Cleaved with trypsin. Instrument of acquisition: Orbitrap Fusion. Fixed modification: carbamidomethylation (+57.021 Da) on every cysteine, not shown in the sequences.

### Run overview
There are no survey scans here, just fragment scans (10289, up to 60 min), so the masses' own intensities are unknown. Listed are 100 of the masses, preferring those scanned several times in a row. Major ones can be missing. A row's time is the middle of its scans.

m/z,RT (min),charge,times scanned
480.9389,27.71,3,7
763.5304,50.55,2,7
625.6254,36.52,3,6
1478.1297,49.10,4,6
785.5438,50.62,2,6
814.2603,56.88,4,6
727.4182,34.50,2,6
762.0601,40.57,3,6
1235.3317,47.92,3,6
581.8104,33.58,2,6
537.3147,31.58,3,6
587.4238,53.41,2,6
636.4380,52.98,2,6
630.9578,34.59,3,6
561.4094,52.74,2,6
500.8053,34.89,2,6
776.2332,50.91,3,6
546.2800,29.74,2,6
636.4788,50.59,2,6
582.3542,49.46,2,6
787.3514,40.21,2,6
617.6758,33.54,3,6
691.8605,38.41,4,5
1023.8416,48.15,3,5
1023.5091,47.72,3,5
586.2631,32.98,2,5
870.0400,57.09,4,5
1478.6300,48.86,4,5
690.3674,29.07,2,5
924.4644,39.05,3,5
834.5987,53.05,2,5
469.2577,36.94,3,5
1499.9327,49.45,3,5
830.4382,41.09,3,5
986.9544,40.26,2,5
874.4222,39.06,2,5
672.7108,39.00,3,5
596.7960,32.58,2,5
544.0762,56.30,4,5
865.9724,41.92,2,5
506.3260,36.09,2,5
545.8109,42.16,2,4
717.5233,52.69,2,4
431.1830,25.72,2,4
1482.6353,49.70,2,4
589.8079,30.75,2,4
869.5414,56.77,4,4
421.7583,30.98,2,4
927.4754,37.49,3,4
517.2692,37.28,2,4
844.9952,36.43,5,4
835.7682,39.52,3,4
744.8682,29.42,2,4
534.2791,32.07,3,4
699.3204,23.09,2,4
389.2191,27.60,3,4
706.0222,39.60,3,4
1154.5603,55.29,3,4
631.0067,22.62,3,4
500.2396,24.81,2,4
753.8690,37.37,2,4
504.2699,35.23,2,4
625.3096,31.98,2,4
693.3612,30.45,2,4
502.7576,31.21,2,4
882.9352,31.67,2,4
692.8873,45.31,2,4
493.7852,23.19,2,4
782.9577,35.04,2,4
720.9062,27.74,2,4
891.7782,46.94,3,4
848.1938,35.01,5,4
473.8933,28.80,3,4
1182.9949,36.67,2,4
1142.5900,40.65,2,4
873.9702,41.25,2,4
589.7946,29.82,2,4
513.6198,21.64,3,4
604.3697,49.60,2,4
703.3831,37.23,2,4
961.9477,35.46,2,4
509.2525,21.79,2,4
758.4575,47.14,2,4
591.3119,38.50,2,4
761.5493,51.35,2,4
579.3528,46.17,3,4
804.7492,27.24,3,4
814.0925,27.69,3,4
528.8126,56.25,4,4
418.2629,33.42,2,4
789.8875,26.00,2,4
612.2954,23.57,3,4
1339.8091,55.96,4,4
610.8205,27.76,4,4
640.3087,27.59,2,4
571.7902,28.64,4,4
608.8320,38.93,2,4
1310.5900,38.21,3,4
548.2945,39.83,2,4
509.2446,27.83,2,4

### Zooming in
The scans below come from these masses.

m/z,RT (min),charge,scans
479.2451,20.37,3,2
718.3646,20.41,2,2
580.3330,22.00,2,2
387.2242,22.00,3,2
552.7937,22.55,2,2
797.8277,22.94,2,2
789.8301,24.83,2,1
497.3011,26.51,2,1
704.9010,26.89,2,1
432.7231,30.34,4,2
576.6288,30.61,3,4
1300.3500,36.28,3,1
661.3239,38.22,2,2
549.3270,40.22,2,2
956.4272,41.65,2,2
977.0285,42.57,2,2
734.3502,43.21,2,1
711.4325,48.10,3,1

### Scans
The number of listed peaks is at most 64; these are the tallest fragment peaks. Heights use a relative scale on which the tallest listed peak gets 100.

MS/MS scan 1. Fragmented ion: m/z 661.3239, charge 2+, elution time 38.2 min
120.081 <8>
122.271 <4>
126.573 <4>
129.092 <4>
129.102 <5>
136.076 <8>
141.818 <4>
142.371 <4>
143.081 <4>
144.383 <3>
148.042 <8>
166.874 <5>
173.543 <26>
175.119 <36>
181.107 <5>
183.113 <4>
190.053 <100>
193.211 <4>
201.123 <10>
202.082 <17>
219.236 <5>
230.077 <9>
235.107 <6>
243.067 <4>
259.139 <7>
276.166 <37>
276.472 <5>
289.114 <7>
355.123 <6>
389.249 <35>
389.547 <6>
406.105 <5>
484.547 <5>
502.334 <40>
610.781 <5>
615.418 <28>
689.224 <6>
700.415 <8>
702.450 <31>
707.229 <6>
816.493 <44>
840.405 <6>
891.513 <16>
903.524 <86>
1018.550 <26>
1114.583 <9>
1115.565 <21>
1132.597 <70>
Interpretation: (ac)-M(ox)NDSNSLLITR, 99%
Fragment ions: [(175.119, "y1"), (276.166, "y2"), (389.249, "y3"), (502.334, "y4"), (615.418, "y5"), (702.450, "y6"), (816.493, "y7"), (903.524, "y8"), (1018.550, "y9"), (1132.597, "y10"), (190.053, "b1"), (707.229, "b6"), (259.139, "y2-NH3"), (1114.583, "y10-H2O"), (1115.565, "y10-NH3"), (355.123, "b3-CH4SO"), (689.224, "b6-H2O"), (183.113, "SL-H2O internal"), (201.123, "SL internal"), (202.082, "SN internal"), (230.077, "ND internal"), (289.114, "SNS internal")]

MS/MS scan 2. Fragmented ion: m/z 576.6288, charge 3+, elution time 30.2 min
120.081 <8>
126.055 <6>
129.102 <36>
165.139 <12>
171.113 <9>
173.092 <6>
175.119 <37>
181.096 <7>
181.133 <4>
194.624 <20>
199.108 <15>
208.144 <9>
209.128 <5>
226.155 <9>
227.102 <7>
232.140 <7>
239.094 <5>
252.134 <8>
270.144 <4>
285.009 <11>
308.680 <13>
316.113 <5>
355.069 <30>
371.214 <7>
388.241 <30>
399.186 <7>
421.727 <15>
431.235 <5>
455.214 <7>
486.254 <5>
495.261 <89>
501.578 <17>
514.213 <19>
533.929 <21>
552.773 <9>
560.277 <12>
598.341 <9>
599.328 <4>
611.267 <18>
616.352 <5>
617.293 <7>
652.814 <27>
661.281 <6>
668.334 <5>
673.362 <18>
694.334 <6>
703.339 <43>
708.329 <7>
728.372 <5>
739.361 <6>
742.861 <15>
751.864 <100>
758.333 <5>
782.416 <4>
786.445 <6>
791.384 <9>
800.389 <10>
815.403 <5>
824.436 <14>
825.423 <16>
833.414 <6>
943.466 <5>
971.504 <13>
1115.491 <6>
Interpretation: KPPTAEDFPELDGRR, 99%
Fragment ions: [(175.119, "y1"), (388.241, "y3"), (194.624, "y3++"), (616.352, "y5"), (308.680, "y5++"), (421.727, "y7++"), (495.261, "y8++"), (552.773, "y9++"), (617.293, "y10++"), (652.814, "y11++"), (703.339, "y12++"), (751.864, "y13++"), (501.578, "y13+++"), (800.389, "y14++"), (533.929, "y14+++"), (226.155, "b2"), (739.361, "b7"), (371.214, "y3-NH3"), (598.341, "y5-H2O"), (599.328, "y5-NH3"), (728.372, "y6-NH3"), (824.436, "y7-H2O"), (825.423, "y7-NH3"), (971.504, "y8-H2O"), (486.254, "y8-H2O++"), (694.334, "y12-H2O++"), (742.861, "y13-H2O++"), (791.384, "y14-H2O++"), (208.144, "b2-H2O"), (209.128, "b2-NH3"), (171.113, "PT-CO internal"), (173.092, "TA internal"), (181.096, "PT-H2O internal"), (199.108, "PT internal"), (227.102, "PE internal"), (252.134, "PTA-H2O internal"), (270.144, "PTA internal"), (316.113, "AED internal"), (399.186, "PTAE internal"), (455.214, "PELD internal"), (514.213, "PTAED internal"), (611.267, "PPTAED internal"), (661.281, "PTAEDF internal"), (668.334, "PELDGR internal"), (120.081, "imm F")]
Likely also present: KEKEEADLLLEQQR, charge 3, m/z 576.98; its peaks: y3 431.235, y4 560.277, y5 673.362, y6 786.445, b8 943.466

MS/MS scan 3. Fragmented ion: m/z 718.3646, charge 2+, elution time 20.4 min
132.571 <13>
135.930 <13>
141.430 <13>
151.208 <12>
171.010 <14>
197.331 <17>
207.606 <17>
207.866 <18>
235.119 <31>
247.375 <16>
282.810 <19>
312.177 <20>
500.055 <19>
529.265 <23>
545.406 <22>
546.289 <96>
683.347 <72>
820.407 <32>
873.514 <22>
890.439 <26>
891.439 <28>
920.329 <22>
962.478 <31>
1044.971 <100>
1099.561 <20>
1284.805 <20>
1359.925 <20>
Interpretation: APAPHAAHHPHHR, 99%
Fragment ions: [(312.177, "y2"), (546.289, "y4"), (683.347, "y5"), (820.407, "y6"), (891.439, "y7"), (962.478, "y8"), (890.439, "b9"), (529.265, "y4-NH3"), (235.119, "PH internal")]

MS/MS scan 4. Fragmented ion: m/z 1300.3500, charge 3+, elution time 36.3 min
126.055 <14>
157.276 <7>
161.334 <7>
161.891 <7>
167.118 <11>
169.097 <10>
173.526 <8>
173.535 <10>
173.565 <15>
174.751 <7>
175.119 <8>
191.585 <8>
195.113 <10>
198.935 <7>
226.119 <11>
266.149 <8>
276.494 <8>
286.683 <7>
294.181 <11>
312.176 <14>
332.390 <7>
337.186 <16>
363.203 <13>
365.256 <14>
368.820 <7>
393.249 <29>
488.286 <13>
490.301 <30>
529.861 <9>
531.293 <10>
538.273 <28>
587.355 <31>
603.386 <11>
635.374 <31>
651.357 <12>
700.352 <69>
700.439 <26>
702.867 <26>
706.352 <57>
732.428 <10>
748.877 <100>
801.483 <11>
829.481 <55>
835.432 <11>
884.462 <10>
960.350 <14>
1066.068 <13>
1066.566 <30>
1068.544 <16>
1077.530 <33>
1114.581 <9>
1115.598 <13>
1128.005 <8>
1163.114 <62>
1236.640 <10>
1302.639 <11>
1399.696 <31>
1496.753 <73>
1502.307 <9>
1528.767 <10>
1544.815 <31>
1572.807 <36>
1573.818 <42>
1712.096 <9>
Interpretation: PTTAIREM(ox)QPPPAPAPPPPVVIEPPPQPAEELPEHR, 85%
Fragment ions: [(175.119, "y1"), (312.176, "y2"), (538.273, "y4"), (651.357, "y5"), (1077.530, "y9"), (1302.639, "y11"), (1399.696, "y12"), (700.352, "y12++"), (1496.753, "y13"), (748.877, "y13++"), (1066.068, "y19++"), (1114.581, "y20++"), (1163.114, "y21++"), (266.149, "PPA internal"), (294.181, "PPV internal"), (337.186, "PAPA internal"), (363.203, "PPPA internal"), (393.249, "PPVV internal"), (488.286, "PPPPV internal"), (490.301, "PPPVV internal"), (531.293, "PPPAPA internal"), (587.355, "PPPPVV internal"), (603.386, "PPPVVI internal"), (635.374, "PPVVIE internal"), (1066.566, "y19++ 13C")]

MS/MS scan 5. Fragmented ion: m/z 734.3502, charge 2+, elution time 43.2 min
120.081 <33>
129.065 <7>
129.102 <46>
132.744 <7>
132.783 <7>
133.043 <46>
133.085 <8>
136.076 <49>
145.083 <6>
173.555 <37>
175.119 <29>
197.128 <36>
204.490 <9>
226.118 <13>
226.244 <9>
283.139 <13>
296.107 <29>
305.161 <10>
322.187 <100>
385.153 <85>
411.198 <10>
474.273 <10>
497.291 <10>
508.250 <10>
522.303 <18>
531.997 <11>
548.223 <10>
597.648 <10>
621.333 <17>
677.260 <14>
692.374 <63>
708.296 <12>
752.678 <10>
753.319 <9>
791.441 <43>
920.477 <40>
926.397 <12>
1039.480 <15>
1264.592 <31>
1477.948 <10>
Interpretation: SGTNMGEGLLGEFR, 85%
Fragment ions: [(175.119, "y1"), (322.187, "y2"), (508.250, "y4"), (621.333, "y5"), (791.441, "y7"), (920.477, "y8"), (677.260, "b7"), (305.161, "y2-NH3"), (120.081, "imm F")]
Likely also present: QEPGQQGIVPQLCEDLFSR, charge 3, m/z 734.36; its peaks: y4 522.303, y7 926.397, y8 1039.480, y10 1264.592

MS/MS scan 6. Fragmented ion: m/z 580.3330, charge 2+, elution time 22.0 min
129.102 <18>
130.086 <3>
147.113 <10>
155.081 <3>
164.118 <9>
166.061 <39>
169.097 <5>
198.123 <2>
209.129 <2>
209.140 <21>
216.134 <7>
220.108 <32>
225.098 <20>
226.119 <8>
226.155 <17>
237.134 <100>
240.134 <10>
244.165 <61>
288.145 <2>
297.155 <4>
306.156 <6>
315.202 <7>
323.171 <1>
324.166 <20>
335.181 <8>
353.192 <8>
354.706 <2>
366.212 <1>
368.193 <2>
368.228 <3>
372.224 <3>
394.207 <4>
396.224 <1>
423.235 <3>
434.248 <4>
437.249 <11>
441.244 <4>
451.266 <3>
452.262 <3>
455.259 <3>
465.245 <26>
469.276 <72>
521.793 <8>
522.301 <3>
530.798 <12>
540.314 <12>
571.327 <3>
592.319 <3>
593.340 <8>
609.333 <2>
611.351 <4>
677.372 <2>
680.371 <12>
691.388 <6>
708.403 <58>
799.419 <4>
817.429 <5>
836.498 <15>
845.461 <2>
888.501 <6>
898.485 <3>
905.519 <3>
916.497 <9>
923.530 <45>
Interpretation: VHSKPAAPGAPK, 99%
Fragment ions: [(147.113, "y1"), (244.165, "y2"), (315.202, "y3"), (372.224, "y4"), (469.276, "y5"), (540.314, "y6"), (611.351, "y7"), (708.403, "y8"), (354.706, "y8++"), (836.498, "y9"), (923.530, "y10"), (530.798, "y11++"), (237.134, "b2"), (324.166, "b3"), (452.262, "b4"), (691.388, "b7"), (845.461, "b9"), (423.235, "b9++"), (916.497, "b10"), (129.102, "y1-H2O"), (130.086, "y1-NH3"), (226.155, "y2-H2O"), (905.519, "y10-H2O"), (521.793, "y11-H2O++"), (306.156, "b3-H2O"), (434.248, "b4-H2O"), (898.485, "b10-H2O"), (209.140, "a2"), (888.501, "a10"), (571.327, "parent-H2O++"), (155.081, "PG internal"), (169.097, "PA internal"), (198.123, "SK-H2O internal"), (216.134, "SK internal"), (225.098, "HS internal"), (226.119, "APG internal"), (240.134, "PAA internal"), (297.155, "AAPG internal"), (323.171, "PGAP internal"), (335.181, "HSK-H2O internal"), (353.192, "HSK internal"), (368.228, "KPAA internal"), (394.207, "PAAPG internal"), (465.245, "PAAPGA internal")]

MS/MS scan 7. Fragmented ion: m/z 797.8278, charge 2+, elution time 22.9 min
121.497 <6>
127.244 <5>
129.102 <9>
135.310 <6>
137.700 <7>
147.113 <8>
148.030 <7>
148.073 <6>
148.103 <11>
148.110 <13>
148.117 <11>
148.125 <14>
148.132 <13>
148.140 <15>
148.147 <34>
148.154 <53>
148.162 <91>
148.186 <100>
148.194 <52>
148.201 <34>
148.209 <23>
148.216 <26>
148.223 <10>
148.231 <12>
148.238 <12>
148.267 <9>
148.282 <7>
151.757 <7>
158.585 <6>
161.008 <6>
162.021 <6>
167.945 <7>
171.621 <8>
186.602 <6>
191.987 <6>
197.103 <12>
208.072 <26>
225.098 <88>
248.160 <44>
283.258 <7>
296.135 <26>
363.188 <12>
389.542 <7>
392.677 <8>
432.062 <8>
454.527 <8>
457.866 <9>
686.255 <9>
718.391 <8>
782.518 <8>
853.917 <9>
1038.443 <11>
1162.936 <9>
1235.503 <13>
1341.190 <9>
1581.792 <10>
Interpretation: SHANM(ox)EATDCVDTK, 99%
Fragment ions: [(147.113, "y1"), (248.160, "y2"), (363.188, "y3"), (1038.443, "y9"), (225.098, "b2"), (296.135, "b3"), (686.255, "b6"), (129.102, "y1-H2O"), (197.103, "a2")]

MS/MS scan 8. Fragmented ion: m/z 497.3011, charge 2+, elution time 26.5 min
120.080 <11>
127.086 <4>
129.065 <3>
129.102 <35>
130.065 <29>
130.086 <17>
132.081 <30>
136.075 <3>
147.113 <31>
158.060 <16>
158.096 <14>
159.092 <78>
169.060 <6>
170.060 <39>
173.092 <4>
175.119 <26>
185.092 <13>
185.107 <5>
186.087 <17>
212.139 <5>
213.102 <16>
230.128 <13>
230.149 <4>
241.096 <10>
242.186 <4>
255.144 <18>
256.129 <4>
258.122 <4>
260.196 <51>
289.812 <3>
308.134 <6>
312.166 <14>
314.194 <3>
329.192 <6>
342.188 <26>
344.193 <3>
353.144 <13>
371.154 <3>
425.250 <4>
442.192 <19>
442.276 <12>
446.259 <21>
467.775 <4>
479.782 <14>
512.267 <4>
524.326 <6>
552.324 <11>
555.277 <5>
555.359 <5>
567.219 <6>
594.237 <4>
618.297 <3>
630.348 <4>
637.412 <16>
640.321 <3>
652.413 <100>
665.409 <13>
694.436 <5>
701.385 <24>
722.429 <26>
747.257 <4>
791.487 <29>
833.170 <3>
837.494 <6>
Interpretation: GQRPLLGPR, 99%
Fragment ions: [(175.119, "y1"), (329.192, "y3"), (442.276, "y4"), (555.359, "y5"), (652.413, "y6"), (186.087, "b2"), (342.188, "b3"), (552.324, "b5"), (665.409, "b6"), (722.429, "b7"), (255.144, "y2-NH3"), (312.166, "y3-NH3"), (425.250, "y4-NH3"), (791.487, "y7-NH3"), (169.060, "b2-NH3"), (314.194, "a3"), (524.326, "a5"), (637.412, "a6"), (694.436, "a7")]

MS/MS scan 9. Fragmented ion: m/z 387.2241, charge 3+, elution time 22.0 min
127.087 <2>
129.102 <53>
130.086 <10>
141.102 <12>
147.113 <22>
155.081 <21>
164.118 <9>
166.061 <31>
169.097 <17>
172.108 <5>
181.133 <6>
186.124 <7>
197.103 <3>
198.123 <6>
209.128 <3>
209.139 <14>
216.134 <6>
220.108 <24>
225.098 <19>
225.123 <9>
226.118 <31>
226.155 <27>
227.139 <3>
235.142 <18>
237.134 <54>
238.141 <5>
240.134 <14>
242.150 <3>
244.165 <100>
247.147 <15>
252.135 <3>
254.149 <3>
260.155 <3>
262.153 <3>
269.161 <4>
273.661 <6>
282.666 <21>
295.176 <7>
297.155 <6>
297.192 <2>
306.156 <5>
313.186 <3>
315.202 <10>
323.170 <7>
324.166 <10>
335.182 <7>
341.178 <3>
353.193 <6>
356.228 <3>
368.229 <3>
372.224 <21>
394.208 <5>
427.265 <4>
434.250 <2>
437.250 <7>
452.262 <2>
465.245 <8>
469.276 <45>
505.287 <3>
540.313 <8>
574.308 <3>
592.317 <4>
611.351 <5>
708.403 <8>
The same neutral mass as scan 6, in a different charge state and at about the same time. Shared peaks include scan 6's y1, y2, y3, y4, y5, y6, y7 and y8.
Interpretation: VHSKPAAPGAPK, 99%
Fragment ions: [(147.113, "y1"), (244.165, "y2"), (315.202, "y3"), (372.224, "y4"), (469.276, "y5"), (235.142, "y5++"), (540.313, "y6"), (611.351, "y7"), (708.403, "y8"), (237.134, "b2"), (324.166, "b3"), (452.262, "b4"), (129.102, "y1-H2O"), (130.086, "y1-NH3"), (226.155, "y2-H2O"), (227.139, "y2-NH3"), (297.192, "y3-H2O"), (306.156, "b3-H2O"), (434.250, "b4-H2O"), (209.139, "a2"), (127.087, "PG-CO internal"), (141.102, "PA-CO internal"), (155.081, "PG internal"), (169.097, "PA internal"), (197.103, "HS-CO internal"), (198.123, "SK-H2O internal"), (216.134, "SK internal"), (225.098, "HS internal"), (226.118, "APG internal"), (240.134, "PAA internal"), (295.176, "SKP-H2O internal"), (297.155, "AAPG internal"), (313.186, "SKP internal"), (323.170, "PGAP internal"), (335.182, "HSK-H2O internal"), (353.193, "HSK internal"), (368.229, "KPAA internal"), (394.208, "PAAPG internal"), (465.245, "PAAPGA internal")]

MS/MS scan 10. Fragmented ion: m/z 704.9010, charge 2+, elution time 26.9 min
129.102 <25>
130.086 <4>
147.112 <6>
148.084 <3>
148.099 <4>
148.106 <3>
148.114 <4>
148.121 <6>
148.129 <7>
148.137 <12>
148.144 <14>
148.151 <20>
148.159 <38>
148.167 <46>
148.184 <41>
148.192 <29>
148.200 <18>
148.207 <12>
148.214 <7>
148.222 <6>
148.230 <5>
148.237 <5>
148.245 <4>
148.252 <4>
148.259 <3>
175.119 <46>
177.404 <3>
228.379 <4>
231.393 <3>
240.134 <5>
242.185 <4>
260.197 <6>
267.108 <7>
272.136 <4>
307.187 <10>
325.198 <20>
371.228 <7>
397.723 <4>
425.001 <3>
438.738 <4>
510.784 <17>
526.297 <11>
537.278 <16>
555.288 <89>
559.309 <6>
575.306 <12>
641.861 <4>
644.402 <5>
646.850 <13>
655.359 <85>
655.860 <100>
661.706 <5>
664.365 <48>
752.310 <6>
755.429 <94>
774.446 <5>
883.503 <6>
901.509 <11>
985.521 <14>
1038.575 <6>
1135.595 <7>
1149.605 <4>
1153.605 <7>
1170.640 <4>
Interpretation: no reliable match

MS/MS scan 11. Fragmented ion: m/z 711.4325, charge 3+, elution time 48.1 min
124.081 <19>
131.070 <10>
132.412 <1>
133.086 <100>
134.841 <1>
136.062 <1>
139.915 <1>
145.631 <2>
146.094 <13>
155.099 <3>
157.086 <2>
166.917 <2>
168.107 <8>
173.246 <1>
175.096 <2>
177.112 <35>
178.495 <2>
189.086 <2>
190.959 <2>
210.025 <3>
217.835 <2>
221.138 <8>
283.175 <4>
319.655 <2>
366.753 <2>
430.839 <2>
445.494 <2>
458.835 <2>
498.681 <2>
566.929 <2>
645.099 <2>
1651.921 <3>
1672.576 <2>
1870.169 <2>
Interpretation: none found

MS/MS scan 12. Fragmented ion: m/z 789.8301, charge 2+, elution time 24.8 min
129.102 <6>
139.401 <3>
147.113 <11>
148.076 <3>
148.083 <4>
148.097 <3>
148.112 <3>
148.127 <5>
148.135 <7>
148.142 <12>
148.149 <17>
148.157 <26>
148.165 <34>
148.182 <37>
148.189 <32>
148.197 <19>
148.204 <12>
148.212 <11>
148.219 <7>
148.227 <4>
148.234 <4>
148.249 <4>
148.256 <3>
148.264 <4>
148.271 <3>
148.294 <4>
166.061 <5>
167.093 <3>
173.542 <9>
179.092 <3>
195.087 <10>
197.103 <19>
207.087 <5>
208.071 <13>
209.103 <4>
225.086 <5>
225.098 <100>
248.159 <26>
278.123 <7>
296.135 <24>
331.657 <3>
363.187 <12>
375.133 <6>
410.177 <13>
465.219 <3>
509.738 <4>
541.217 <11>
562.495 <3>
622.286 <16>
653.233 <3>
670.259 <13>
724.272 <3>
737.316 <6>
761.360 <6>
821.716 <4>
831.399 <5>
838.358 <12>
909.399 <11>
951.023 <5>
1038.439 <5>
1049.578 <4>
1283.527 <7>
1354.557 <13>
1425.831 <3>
Against scan 7, the neutral mass is about 16.00 Da lighter. Recurring here: scan 7's b2, b3, y1, y2, y3 and y9. Moved by the same mass: that scan's b6 to 670.259.
Interpretation: SHANMEATDCVDTK, 99%
Fragment ions: [(147.113, "y1"), (248.159, "y2"), (363.187, "y3"), (622.286, "y5"), (737.316, "y6"), (838.358, "y7"), (909.399, "y8"), (1038.439, "y9"), (1283.527, "y11"), (1354.557, "y12"), (225.098, "b2"), (296.135, "b3"), (410.177, "b4"), (541.217, "b5"), (670.259, "b6"), (129.102, "y1-H2O"), (207.087, "b2-H2O"), (278.123, "b3-H2O"), (653.233, "b6-NH3"), (724.272, "b7-NH3"), (197.103, "a2"), (209.103, "HA internal"), (375.133, "NME internal")]

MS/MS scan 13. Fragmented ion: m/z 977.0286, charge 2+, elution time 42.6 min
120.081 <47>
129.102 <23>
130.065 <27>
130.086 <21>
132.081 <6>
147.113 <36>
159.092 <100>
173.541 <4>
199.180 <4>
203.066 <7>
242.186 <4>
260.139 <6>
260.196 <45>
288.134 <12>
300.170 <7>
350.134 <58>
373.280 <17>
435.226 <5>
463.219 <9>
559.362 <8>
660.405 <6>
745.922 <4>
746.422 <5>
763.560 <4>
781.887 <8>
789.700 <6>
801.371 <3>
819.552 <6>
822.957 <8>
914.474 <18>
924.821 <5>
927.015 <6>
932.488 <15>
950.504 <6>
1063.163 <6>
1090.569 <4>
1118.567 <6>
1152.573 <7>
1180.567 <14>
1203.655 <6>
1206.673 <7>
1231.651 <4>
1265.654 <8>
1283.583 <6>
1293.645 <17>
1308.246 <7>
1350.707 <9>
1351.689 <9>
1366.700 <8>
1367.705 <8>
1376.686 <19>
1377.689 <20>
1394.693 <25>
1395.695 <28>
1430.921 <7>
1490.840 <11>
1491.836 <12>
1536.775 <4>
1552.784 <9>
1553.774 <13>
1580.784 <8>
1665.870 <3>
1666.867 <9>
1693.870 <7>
Interpretation: SDFIPYRDSVLTWLLK, 99%
Fragment ions: [(147.113, "y1"), (260.196, "y2"), (373.280, "y3"), (559.362, "y4"), (660.405, "y5"), (1490.840, "y12"), (745.922, "y12++"), (203.066, "b2"), (350.134, "b3"), (463.219, "b4"), (1180.567, "b10"), (1293.645, "b11"), (1394.693, "b12"), (1580.784, "b13"), (1693.870, "b14"), (129.102, "y1-H2O"), (130.086, "y1-NH3"), (242.186, "y2-H2O"), (1376.686, "b12-H2O"), (781.887, "b13-H2O++"), (435.226, "a4"), (1152.573, "a10"), (1265.654, "a11"), (1366.700, "a12"), (1552.784, "a13"), (1665.870, "a14"), (260.139, "TW-CO internal"), (288.134, "TW internal"), (300.170, "WL internal"), (120.081, "imm F"), (159.092, "imm W"), (746.422, "y12++ 13C"), (1367.705, "a12 13C"), (1377.689, "b12-H2O 13C"), (1395.695, "b12 13C"), (1491.836, "y12 13C")]

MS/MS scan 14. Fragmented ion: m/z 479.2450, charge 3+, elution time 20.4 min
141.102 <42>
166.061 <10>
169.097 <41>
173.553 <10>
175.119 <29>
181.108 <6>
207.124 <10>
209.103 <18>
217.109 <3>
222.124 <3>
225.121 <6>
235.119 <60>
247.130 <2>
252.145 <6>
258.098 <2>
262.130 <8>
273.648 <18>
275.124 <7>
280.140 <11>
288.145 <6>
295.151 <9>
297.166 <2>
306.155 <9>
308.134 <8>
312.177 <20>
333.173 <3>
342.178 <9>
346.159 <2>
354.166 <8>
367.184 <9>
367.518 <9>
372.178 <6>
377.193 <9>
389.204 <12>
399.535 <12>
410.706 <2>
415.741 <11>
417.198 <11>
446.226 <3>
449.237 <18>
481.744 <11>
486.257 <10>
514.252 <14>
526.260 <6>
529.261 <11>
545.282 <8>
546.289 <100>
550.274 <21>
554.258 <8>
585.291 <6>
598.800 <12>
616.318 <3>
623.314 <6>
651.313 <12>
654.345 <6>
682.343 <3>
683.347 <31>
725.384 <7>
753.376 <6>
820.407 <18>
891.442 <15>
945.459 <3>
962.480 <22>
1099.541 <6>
Same neutral mass as scan 3, at another charge and at about the same time. Shared peaks include scan 3's y2, y4, y5, y6, y7 and y8.
Interpretation: APAPHAAHHPHHR, 99%
Fragment ions: [(175.119, "y1"), (312.177, "y2"), (449.237, "y3"), (225.121, "y3++"), (546.289, "y4"), (273.648, "y4++"), (683.347, "y5"), (342.178, "y5++"), (820.407, "y6"), (410.706, "y6++"), (891.442, "y7"), (446.226, "y7++"), (962.480, "y8"), (481.744, "y8++"), (1099.541, "y9"), (550.274, "y9++"), (598.800, "y10++"), (399.535, "y10+++"), (169.097, "b2"), (545.282, "b6"), (616.318, "b7"), (753.376, "b8"), (377.193, "b8++"), (295.151, "y2-NH3"), (529.261, "y4-NH3"), (945.459, "y8-NH3"), (222.124, "b3-H2O"), (141.102, "a2"), (725.384, "a8"), (181.108, "HA-CO internal"), (207.124, "PH-CO internal"), (209.103, "HA internal"), (235.119, "PH internal"), (247.130, "HH-CO internal"), (275.124, "HH internal"), (280.140, "HAA internal"), (306.155, "APH internal"), (346.159, "AHH internal"), (372.178, "HHP internal"), (417.198, "HAAH internal"), (514.252, "PHAAH internal"), (651.313, "PHAAHH internal")]

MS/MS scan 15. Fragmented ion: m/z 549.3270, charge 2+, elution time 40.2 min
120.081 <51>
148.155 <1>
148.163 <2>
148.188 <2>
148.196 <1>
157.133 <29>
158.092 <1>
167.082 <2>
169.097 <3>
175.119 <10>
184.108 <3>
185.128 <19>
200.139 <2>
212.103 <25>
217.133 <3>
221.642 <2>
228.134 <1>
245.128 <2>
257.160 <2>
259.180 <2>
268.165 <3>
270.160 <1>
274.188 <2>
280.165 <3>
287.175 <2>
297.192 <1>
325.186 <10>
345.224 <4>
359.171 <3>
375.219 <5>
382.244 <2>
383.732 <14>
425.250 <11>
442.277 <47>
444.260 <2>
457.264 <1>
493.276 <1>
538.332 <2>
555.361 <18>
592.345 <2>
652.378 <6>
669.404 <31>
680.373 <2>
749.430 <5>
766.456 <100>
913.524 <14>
Interpretation: ALFPNLPAVR, 99%
Fragment ions: [(175.119, "y1"), (274.188, "y2"), (345.224, "y3"), (442.277, "y4"), (555.361, "y5"), (669.404, "y6"), (766.456, "y7"), (383.732, "y7++"), (913.524, "y8"), (457.264, "y8++"), (185.128, "b2"), (158.092, "y1-NH3"), (257.160, "y2-NH3"), (425.250, "y4-NH3"), (538.332, "y5-NH3"), (652.378, "y6-NH3"), (749.430, "y7-NH3"), (375.219, "y7-NH3++"), (157.133, "a2"), (169.097, "PA internal"), (184.108, "PN-CO internal"), (200.139, "NL-CO internal"), (212.103, "PN internal"), (217.133, "FP-CO internal"), (228.134, "NL internal"), (245.128, "FP internal"), (268.165, "PAV internal"), (325.186, "PNL internal"), (359.171, "FPN internal"), (493.276, "PNLPA internal"), (592.345, "PNLPAV internal"), (120.081, "imm F")]

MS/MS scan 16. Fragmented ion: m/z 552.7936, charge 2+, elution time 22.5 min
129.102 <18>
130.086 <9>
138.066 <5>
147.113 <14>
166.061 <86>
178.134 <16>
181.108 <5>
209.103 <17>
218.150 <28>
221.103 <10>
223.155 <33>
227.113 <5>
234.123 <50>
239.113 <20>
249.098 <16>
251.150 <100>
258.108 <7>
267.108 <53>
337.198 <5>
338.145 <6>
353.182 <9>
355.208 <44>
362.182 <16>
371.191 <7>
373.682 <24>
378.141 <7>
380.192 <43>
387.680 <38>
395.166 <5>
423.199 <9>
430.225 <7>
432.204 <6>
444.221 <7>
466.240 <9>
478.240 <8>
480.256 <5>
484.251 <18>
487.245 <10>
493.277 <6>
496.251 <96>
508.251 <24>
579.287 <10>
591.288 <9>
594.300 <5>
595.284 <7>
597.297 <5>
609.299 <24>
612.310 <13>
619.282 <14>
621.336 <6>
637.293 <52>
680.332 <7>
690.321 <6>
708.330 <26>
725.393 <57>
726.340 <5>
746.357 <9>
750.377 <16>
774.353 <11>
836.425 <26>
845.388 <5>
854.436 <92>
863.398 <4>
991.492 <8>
Interpretation: IHELQEHAK, 99%
Fragment ions: [(147.113, "y1"), (218.150, "y2"), (355.208, "y3"), (484.251, "y4"), (612.310, "y5"), (725.393, "y6"), (854.436, "y7"), (991.492, "y8"), (496.251, "y8++"), (251.150, "b2"), (380.192, "b3"), (493.277, "b4"), (621.336, "b5"), (750.377, "b6"), (444.221, "b7++"), (129.102, "y1-H2O"), (130.086, "y1-NH3"), (337.198, "y3-H2O"), (466.240, "y4-H2O"), (594.300, "y5-H2O"), (595.284, "y5-NH3"), (836.425, "y7-H2O"), (487.245, "y8-H2O++"), (362.182, "b3-H2O"), (223.155, "a2"), (181.108, "HA-CO internal"), (209.103, "HA internal"), (239.113, "HE-CO internal"), (249.098, "HE-H2O internal"), (258.108, "QE internal"), (267.108, "HE internal"), (338.145, "EHA internal"), (353.182, "ELQ-H2O internal"), (371.191, "ELQ internal"), (395.166, "QEH internal"), (508.251, "HELQ internal")]

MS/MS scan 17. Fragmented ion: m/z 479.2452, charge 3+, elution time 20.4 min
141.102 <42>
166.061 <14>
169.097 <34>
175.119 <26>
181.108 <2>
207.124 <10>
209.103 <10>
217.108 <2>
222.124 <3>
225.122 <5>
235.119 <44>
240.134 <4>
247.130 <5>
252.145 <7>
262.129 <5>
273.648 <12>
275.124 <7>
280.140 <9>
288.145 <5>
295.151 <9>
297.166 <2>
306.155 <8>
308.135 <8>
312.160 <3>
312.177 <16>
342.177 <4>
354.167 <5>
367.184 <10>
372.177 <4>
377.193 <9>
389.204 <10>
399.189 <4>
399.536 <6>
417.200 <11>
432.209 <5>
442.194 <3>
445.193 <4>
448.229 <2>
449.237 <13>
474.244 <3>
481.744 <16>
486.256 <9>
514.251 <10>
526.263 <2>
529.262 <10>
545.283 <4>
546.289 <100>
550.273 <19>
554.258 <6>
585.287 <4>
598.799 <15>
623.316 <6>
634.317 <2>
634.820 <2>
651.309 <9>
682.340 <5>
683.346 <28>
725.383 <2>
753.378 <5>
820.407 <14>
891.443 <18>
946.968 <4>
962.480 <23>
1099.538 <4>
The same precursor as scan 14 and at about the same time. Recurring here: scan 14's y6, y7, y8, y8++, y9, y9++, y10++ and y10+++.
Interpretation: APAPHAAHHPHHR, 99%
Fragment ions: [(175.119, "y1"), (312.177, "y2"), (449.237, "y3"), (225.122, "y3++"), (546.289, "y4"), (273.648, "y4++"), (683.346, "y5"), (342.177, "y5++"), (820.407, "y6"), (891.443, "y7"), (962.480, "y8"), (481.744, "y8++"), (1099.538, "y9"), (550.273, "y9++"), (598.799, "y10++"), (399.536, "y10+++"), (634.317, "y11++"), (169.097, "b2"), (240.134, "b3"), (474.244, "b5"), (545.283, "b6"), (753.378, "b8"), (377.193, "b8++"), (295.151, "y2-NH3"), (432.209, "y3-NH3"), (529.262, "y4-NH3"), (222.124, "b3-H2O"), (141.102, "a2"), (725.383, "a8"), (181.108, "HA-CO internal"), (207.124, "PH-CO internal"), (209.103, "HA internal"), (235.119, "PH internal"), (247.130, "HH-CO internal"), (275.124, "HH internal"), (280.140, "HAA internal"), (306.155, "APH internal"), (372.177, "HHP internal"), (417.200, "HAAH internal"), (514.251, "PHAAH internal"), (651.309, "PHAAHH internal"), (634.820, "y11++ 13C")]

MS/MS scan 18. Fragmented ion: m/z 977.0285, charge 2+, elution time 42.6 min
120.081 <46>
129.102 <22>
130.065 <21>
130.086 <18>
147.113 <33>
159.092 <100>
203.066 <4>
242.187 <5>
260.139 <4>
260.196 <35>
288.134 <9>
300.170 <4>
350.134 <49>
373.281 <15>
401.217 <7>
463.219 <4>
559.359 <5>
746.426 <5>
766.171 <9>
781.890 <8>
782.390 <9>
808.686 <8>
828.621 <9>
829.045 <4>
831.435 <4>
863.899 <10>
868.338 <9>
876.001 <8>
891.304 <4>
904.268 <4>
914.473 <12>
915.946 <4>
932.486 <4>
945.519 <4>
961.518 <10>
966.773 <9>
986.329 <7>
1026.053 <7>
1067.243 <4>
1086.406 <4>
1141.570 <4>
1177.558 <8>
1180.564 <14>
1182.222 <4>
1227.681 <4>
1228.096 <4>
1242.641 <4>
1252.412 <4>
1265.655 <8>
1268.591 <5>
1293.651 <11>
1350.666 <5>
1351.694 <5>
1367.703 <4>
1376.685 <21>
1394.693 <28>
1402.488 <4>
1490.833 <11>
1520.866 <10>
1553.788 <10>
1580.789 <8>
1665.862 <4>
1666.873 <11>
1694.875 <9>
The same precursor as scan 13 and at about the same time. The peaks in common include scan 13's b10, b11, b12, y1, y2, y3, y4 and y12.
Interpretation: SDFIPYRDSVLTWLLK, 99%
Fragment ions: [(147.113, "y1"), (260.196, "y2"), (373.281, "y3"), (559.359, "y4"), (1490.833, "y12"), (876.001, "y14++"), (203.066, "b2"), (350.134, "b3"), (463.219, "b4"), (1180.564, "b10"), (1293.651, "b11"), (1394.693, "b12"), (129.102, "y1-H2O"), (130.086, "y1-NH3"), (242.187, "y2-H2O"), (1376.685, "b12-H2O"), (781.890, "b13-H2O++"), (1265.655, "a11"), (260.139, "TW-CO internal"), (288.134, "TW internal"), (300.170, "WL internal"), (401.217, "LTW internal"), (120.081, "imm F"), (159.092, "imm W"), (782.390, "b13-H2O++ 13C")]

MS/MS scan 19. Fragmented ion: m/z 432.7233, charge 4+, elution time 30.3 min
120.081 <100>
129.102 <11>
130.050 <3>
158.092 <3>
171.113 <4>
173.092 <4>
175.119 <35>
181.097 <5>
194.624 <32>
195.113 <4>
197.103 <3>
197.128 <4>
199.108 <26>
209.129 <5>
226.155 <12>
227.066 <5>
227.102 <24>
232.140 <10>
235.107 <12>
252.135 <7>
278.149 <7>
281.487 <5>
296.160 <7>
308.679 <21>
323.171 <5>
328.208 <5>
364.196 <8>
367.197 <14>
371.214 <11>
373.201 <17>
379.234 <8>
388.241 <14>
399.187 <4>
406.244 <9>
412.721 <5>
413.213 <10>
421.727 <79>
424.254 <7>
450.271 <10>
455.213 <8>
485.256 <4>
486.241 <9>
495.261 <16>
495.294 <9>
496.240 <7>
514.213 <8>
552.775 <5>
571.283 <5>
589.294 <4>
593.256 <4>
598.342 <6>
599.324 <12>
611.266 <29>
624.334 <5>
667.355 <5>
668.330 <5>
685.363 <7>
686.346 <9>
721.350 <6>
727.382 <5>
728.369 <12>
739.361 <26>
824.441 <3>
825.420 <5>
Same neutral mass as scan 2, in a different charge state and at about the same time. Shared peaks include scan 2's b7, y1, y3, y3++, y5++, y7++, y8++ and y9++.
Interpretation: KPPTAEDFPELDGRR, 99%
Fragment ions: [(175.119, "y1"), (388.241, "y3"), (194.624, "y3++"), (252.135, "y4++"), (308.679, "y5++"), (373.201, "y6++"), (421.727, "y7++"), (281.487, "y7+++"), (495.261, "y8++"), (552.775, "y9++"), (226.155, "b2"), (424.254, "b4"), (495.294, "b5"), (624.334, "b6"), (739.361, "b7"), (158.092, "y1-NH3"), (371.214, "y3-NH3"), (485.256, "y4-H2O"), (486.241, "y4-NH3"), (598.342, "y5-H2O"), (599.324, "y5-NH3"), (727.382, "y6-H2O"), (728.369, "y6-NH3"), (364.196, "y6-H2O++"), (824.441, "y7-H2O"), (825.420, "y7-NH3"), (412.721, "y7-H2O++"), (413.213, "y7-NH3++"), (209.129, "b2-NH3"), (406.244, "b4-H2O"), (721.350, "b7-H2O"), (171.113, "PT-CO internal"), (173.092, "TA internal"), (181.097, "PT-H2O internal"), (195.113, "PP internal"), (199.108, "PT internal"), (227.102, "PE internal"), (278.149, "PPT-H2O internal"), (296.160, "PPT internal"), (367.197, "PPTA internal"), (399.187, "PTAE internal"), (455.213, "PELD internal"), (496.240, "PPTAE internal"), (514.213, "PTAED internal"), (611.266, "PPTAED internal"), (120.081, "imm F")]

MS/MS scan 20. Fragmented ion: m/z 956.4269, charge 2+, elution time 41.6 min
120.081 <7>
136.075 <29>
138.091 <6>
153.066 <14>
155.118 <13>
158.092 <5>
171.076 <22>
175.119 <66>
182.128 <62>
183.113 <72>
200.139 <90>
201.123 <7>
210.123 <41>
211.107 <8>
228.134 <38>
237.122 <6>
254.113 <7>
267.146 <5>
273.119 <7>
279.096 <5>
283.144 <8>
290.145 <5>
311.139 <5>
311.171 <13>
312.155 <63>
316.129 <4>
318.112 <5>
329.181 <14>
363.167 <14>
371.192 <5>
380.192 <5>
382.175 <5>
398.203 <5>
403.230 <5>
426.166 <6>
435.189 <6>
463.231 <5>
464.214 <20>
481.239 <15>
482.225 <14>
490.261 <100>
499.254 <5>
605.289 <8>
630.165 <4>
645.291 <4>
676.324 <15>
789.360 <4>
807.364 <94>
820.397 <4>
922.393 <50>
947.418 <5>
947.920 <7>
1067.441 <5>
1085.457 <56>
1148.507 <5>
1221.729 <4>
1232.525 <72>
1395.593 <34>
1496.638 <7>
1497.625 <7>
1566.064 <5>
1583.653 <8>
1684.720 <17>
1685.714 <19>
Interpretation: QVTSTYFYDMADSLDR, 99%
Fragment ions: [(175.119, "y1"), (290.145, "y2"), (403.230, "y3"), (490.261, "y4"), (605.289, "y5"), (676.324, "y6"), (807.364, "y7"), (922.393, "y8"), (1085.457, "y9"), (1232.525, "y10"), (1395.593, "y11"), (1496.638, "y12"), (1583.653, "y13"), (1684.720, "y14"), (228.134, "b2"), (329.181, "b3"), (158.092, "y1-NH3"), (273.119, "y2-NH3"), (789.360, "y7-H2O"), (1067.441, "y9-H2O"), (210.123, "b2-H2O"), (211.107, "b2-NH3"), (311.171, "b3-H2O"), (312.155, "b3-NH3"), (398.203, "b4-H2O"), (499.254, "b5-H2O"), (200.139, "a2"), (947.418, "parent-H2O++"), (947.920, "parent-NH3++"), (183.113, "VT-H2O internal"), (201.123, "VT internal"), (279.096, "YD internal"), (283.144, "YF-CO internal"), (311.139, "YF internal"), (318.112, "DMA internal"), (426.166, "FYD internal"), (120.081, "imm F"), (136.075, "imm Y"), (1685.714, "y14 13C")]

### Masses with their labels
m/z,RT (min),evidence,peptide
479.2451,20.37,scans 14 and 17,APAPHAAHHPHHR
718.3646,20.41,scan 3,APAPHAAHHPHHR
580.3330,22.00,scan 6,VHSKPAAPGAPK
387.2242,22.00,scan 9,VHSKPAAPGAPK
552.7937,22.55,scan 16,IHELQEHAK
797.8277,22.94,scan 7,SHANM(ox)EATDCVDTK
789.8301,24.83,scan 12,SHANMEATDCVDTK
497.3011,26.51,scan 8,GQRPLLGPR
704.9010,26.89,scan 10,unknown
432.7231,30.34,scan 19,KPPTAEDFPELDGRR
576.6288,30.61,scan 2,KPPTAEDFPELDGRR
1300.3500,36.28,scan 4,PTTAIREM(ox)QPPPAPAPPPPVVIEPPPQPAEELPEHR
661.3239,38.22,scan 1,(ac)-M(ox)NDSNSLLITR
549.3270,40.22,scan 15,ALFPNLPAVR
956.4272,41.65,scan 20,QVTSTYFYDMADSLDR
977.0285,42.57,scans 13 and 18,SDFIPYRDSVLTWLLK
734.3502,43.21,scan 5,SGTNMGEGLLGEFR
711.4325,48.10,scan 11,unknown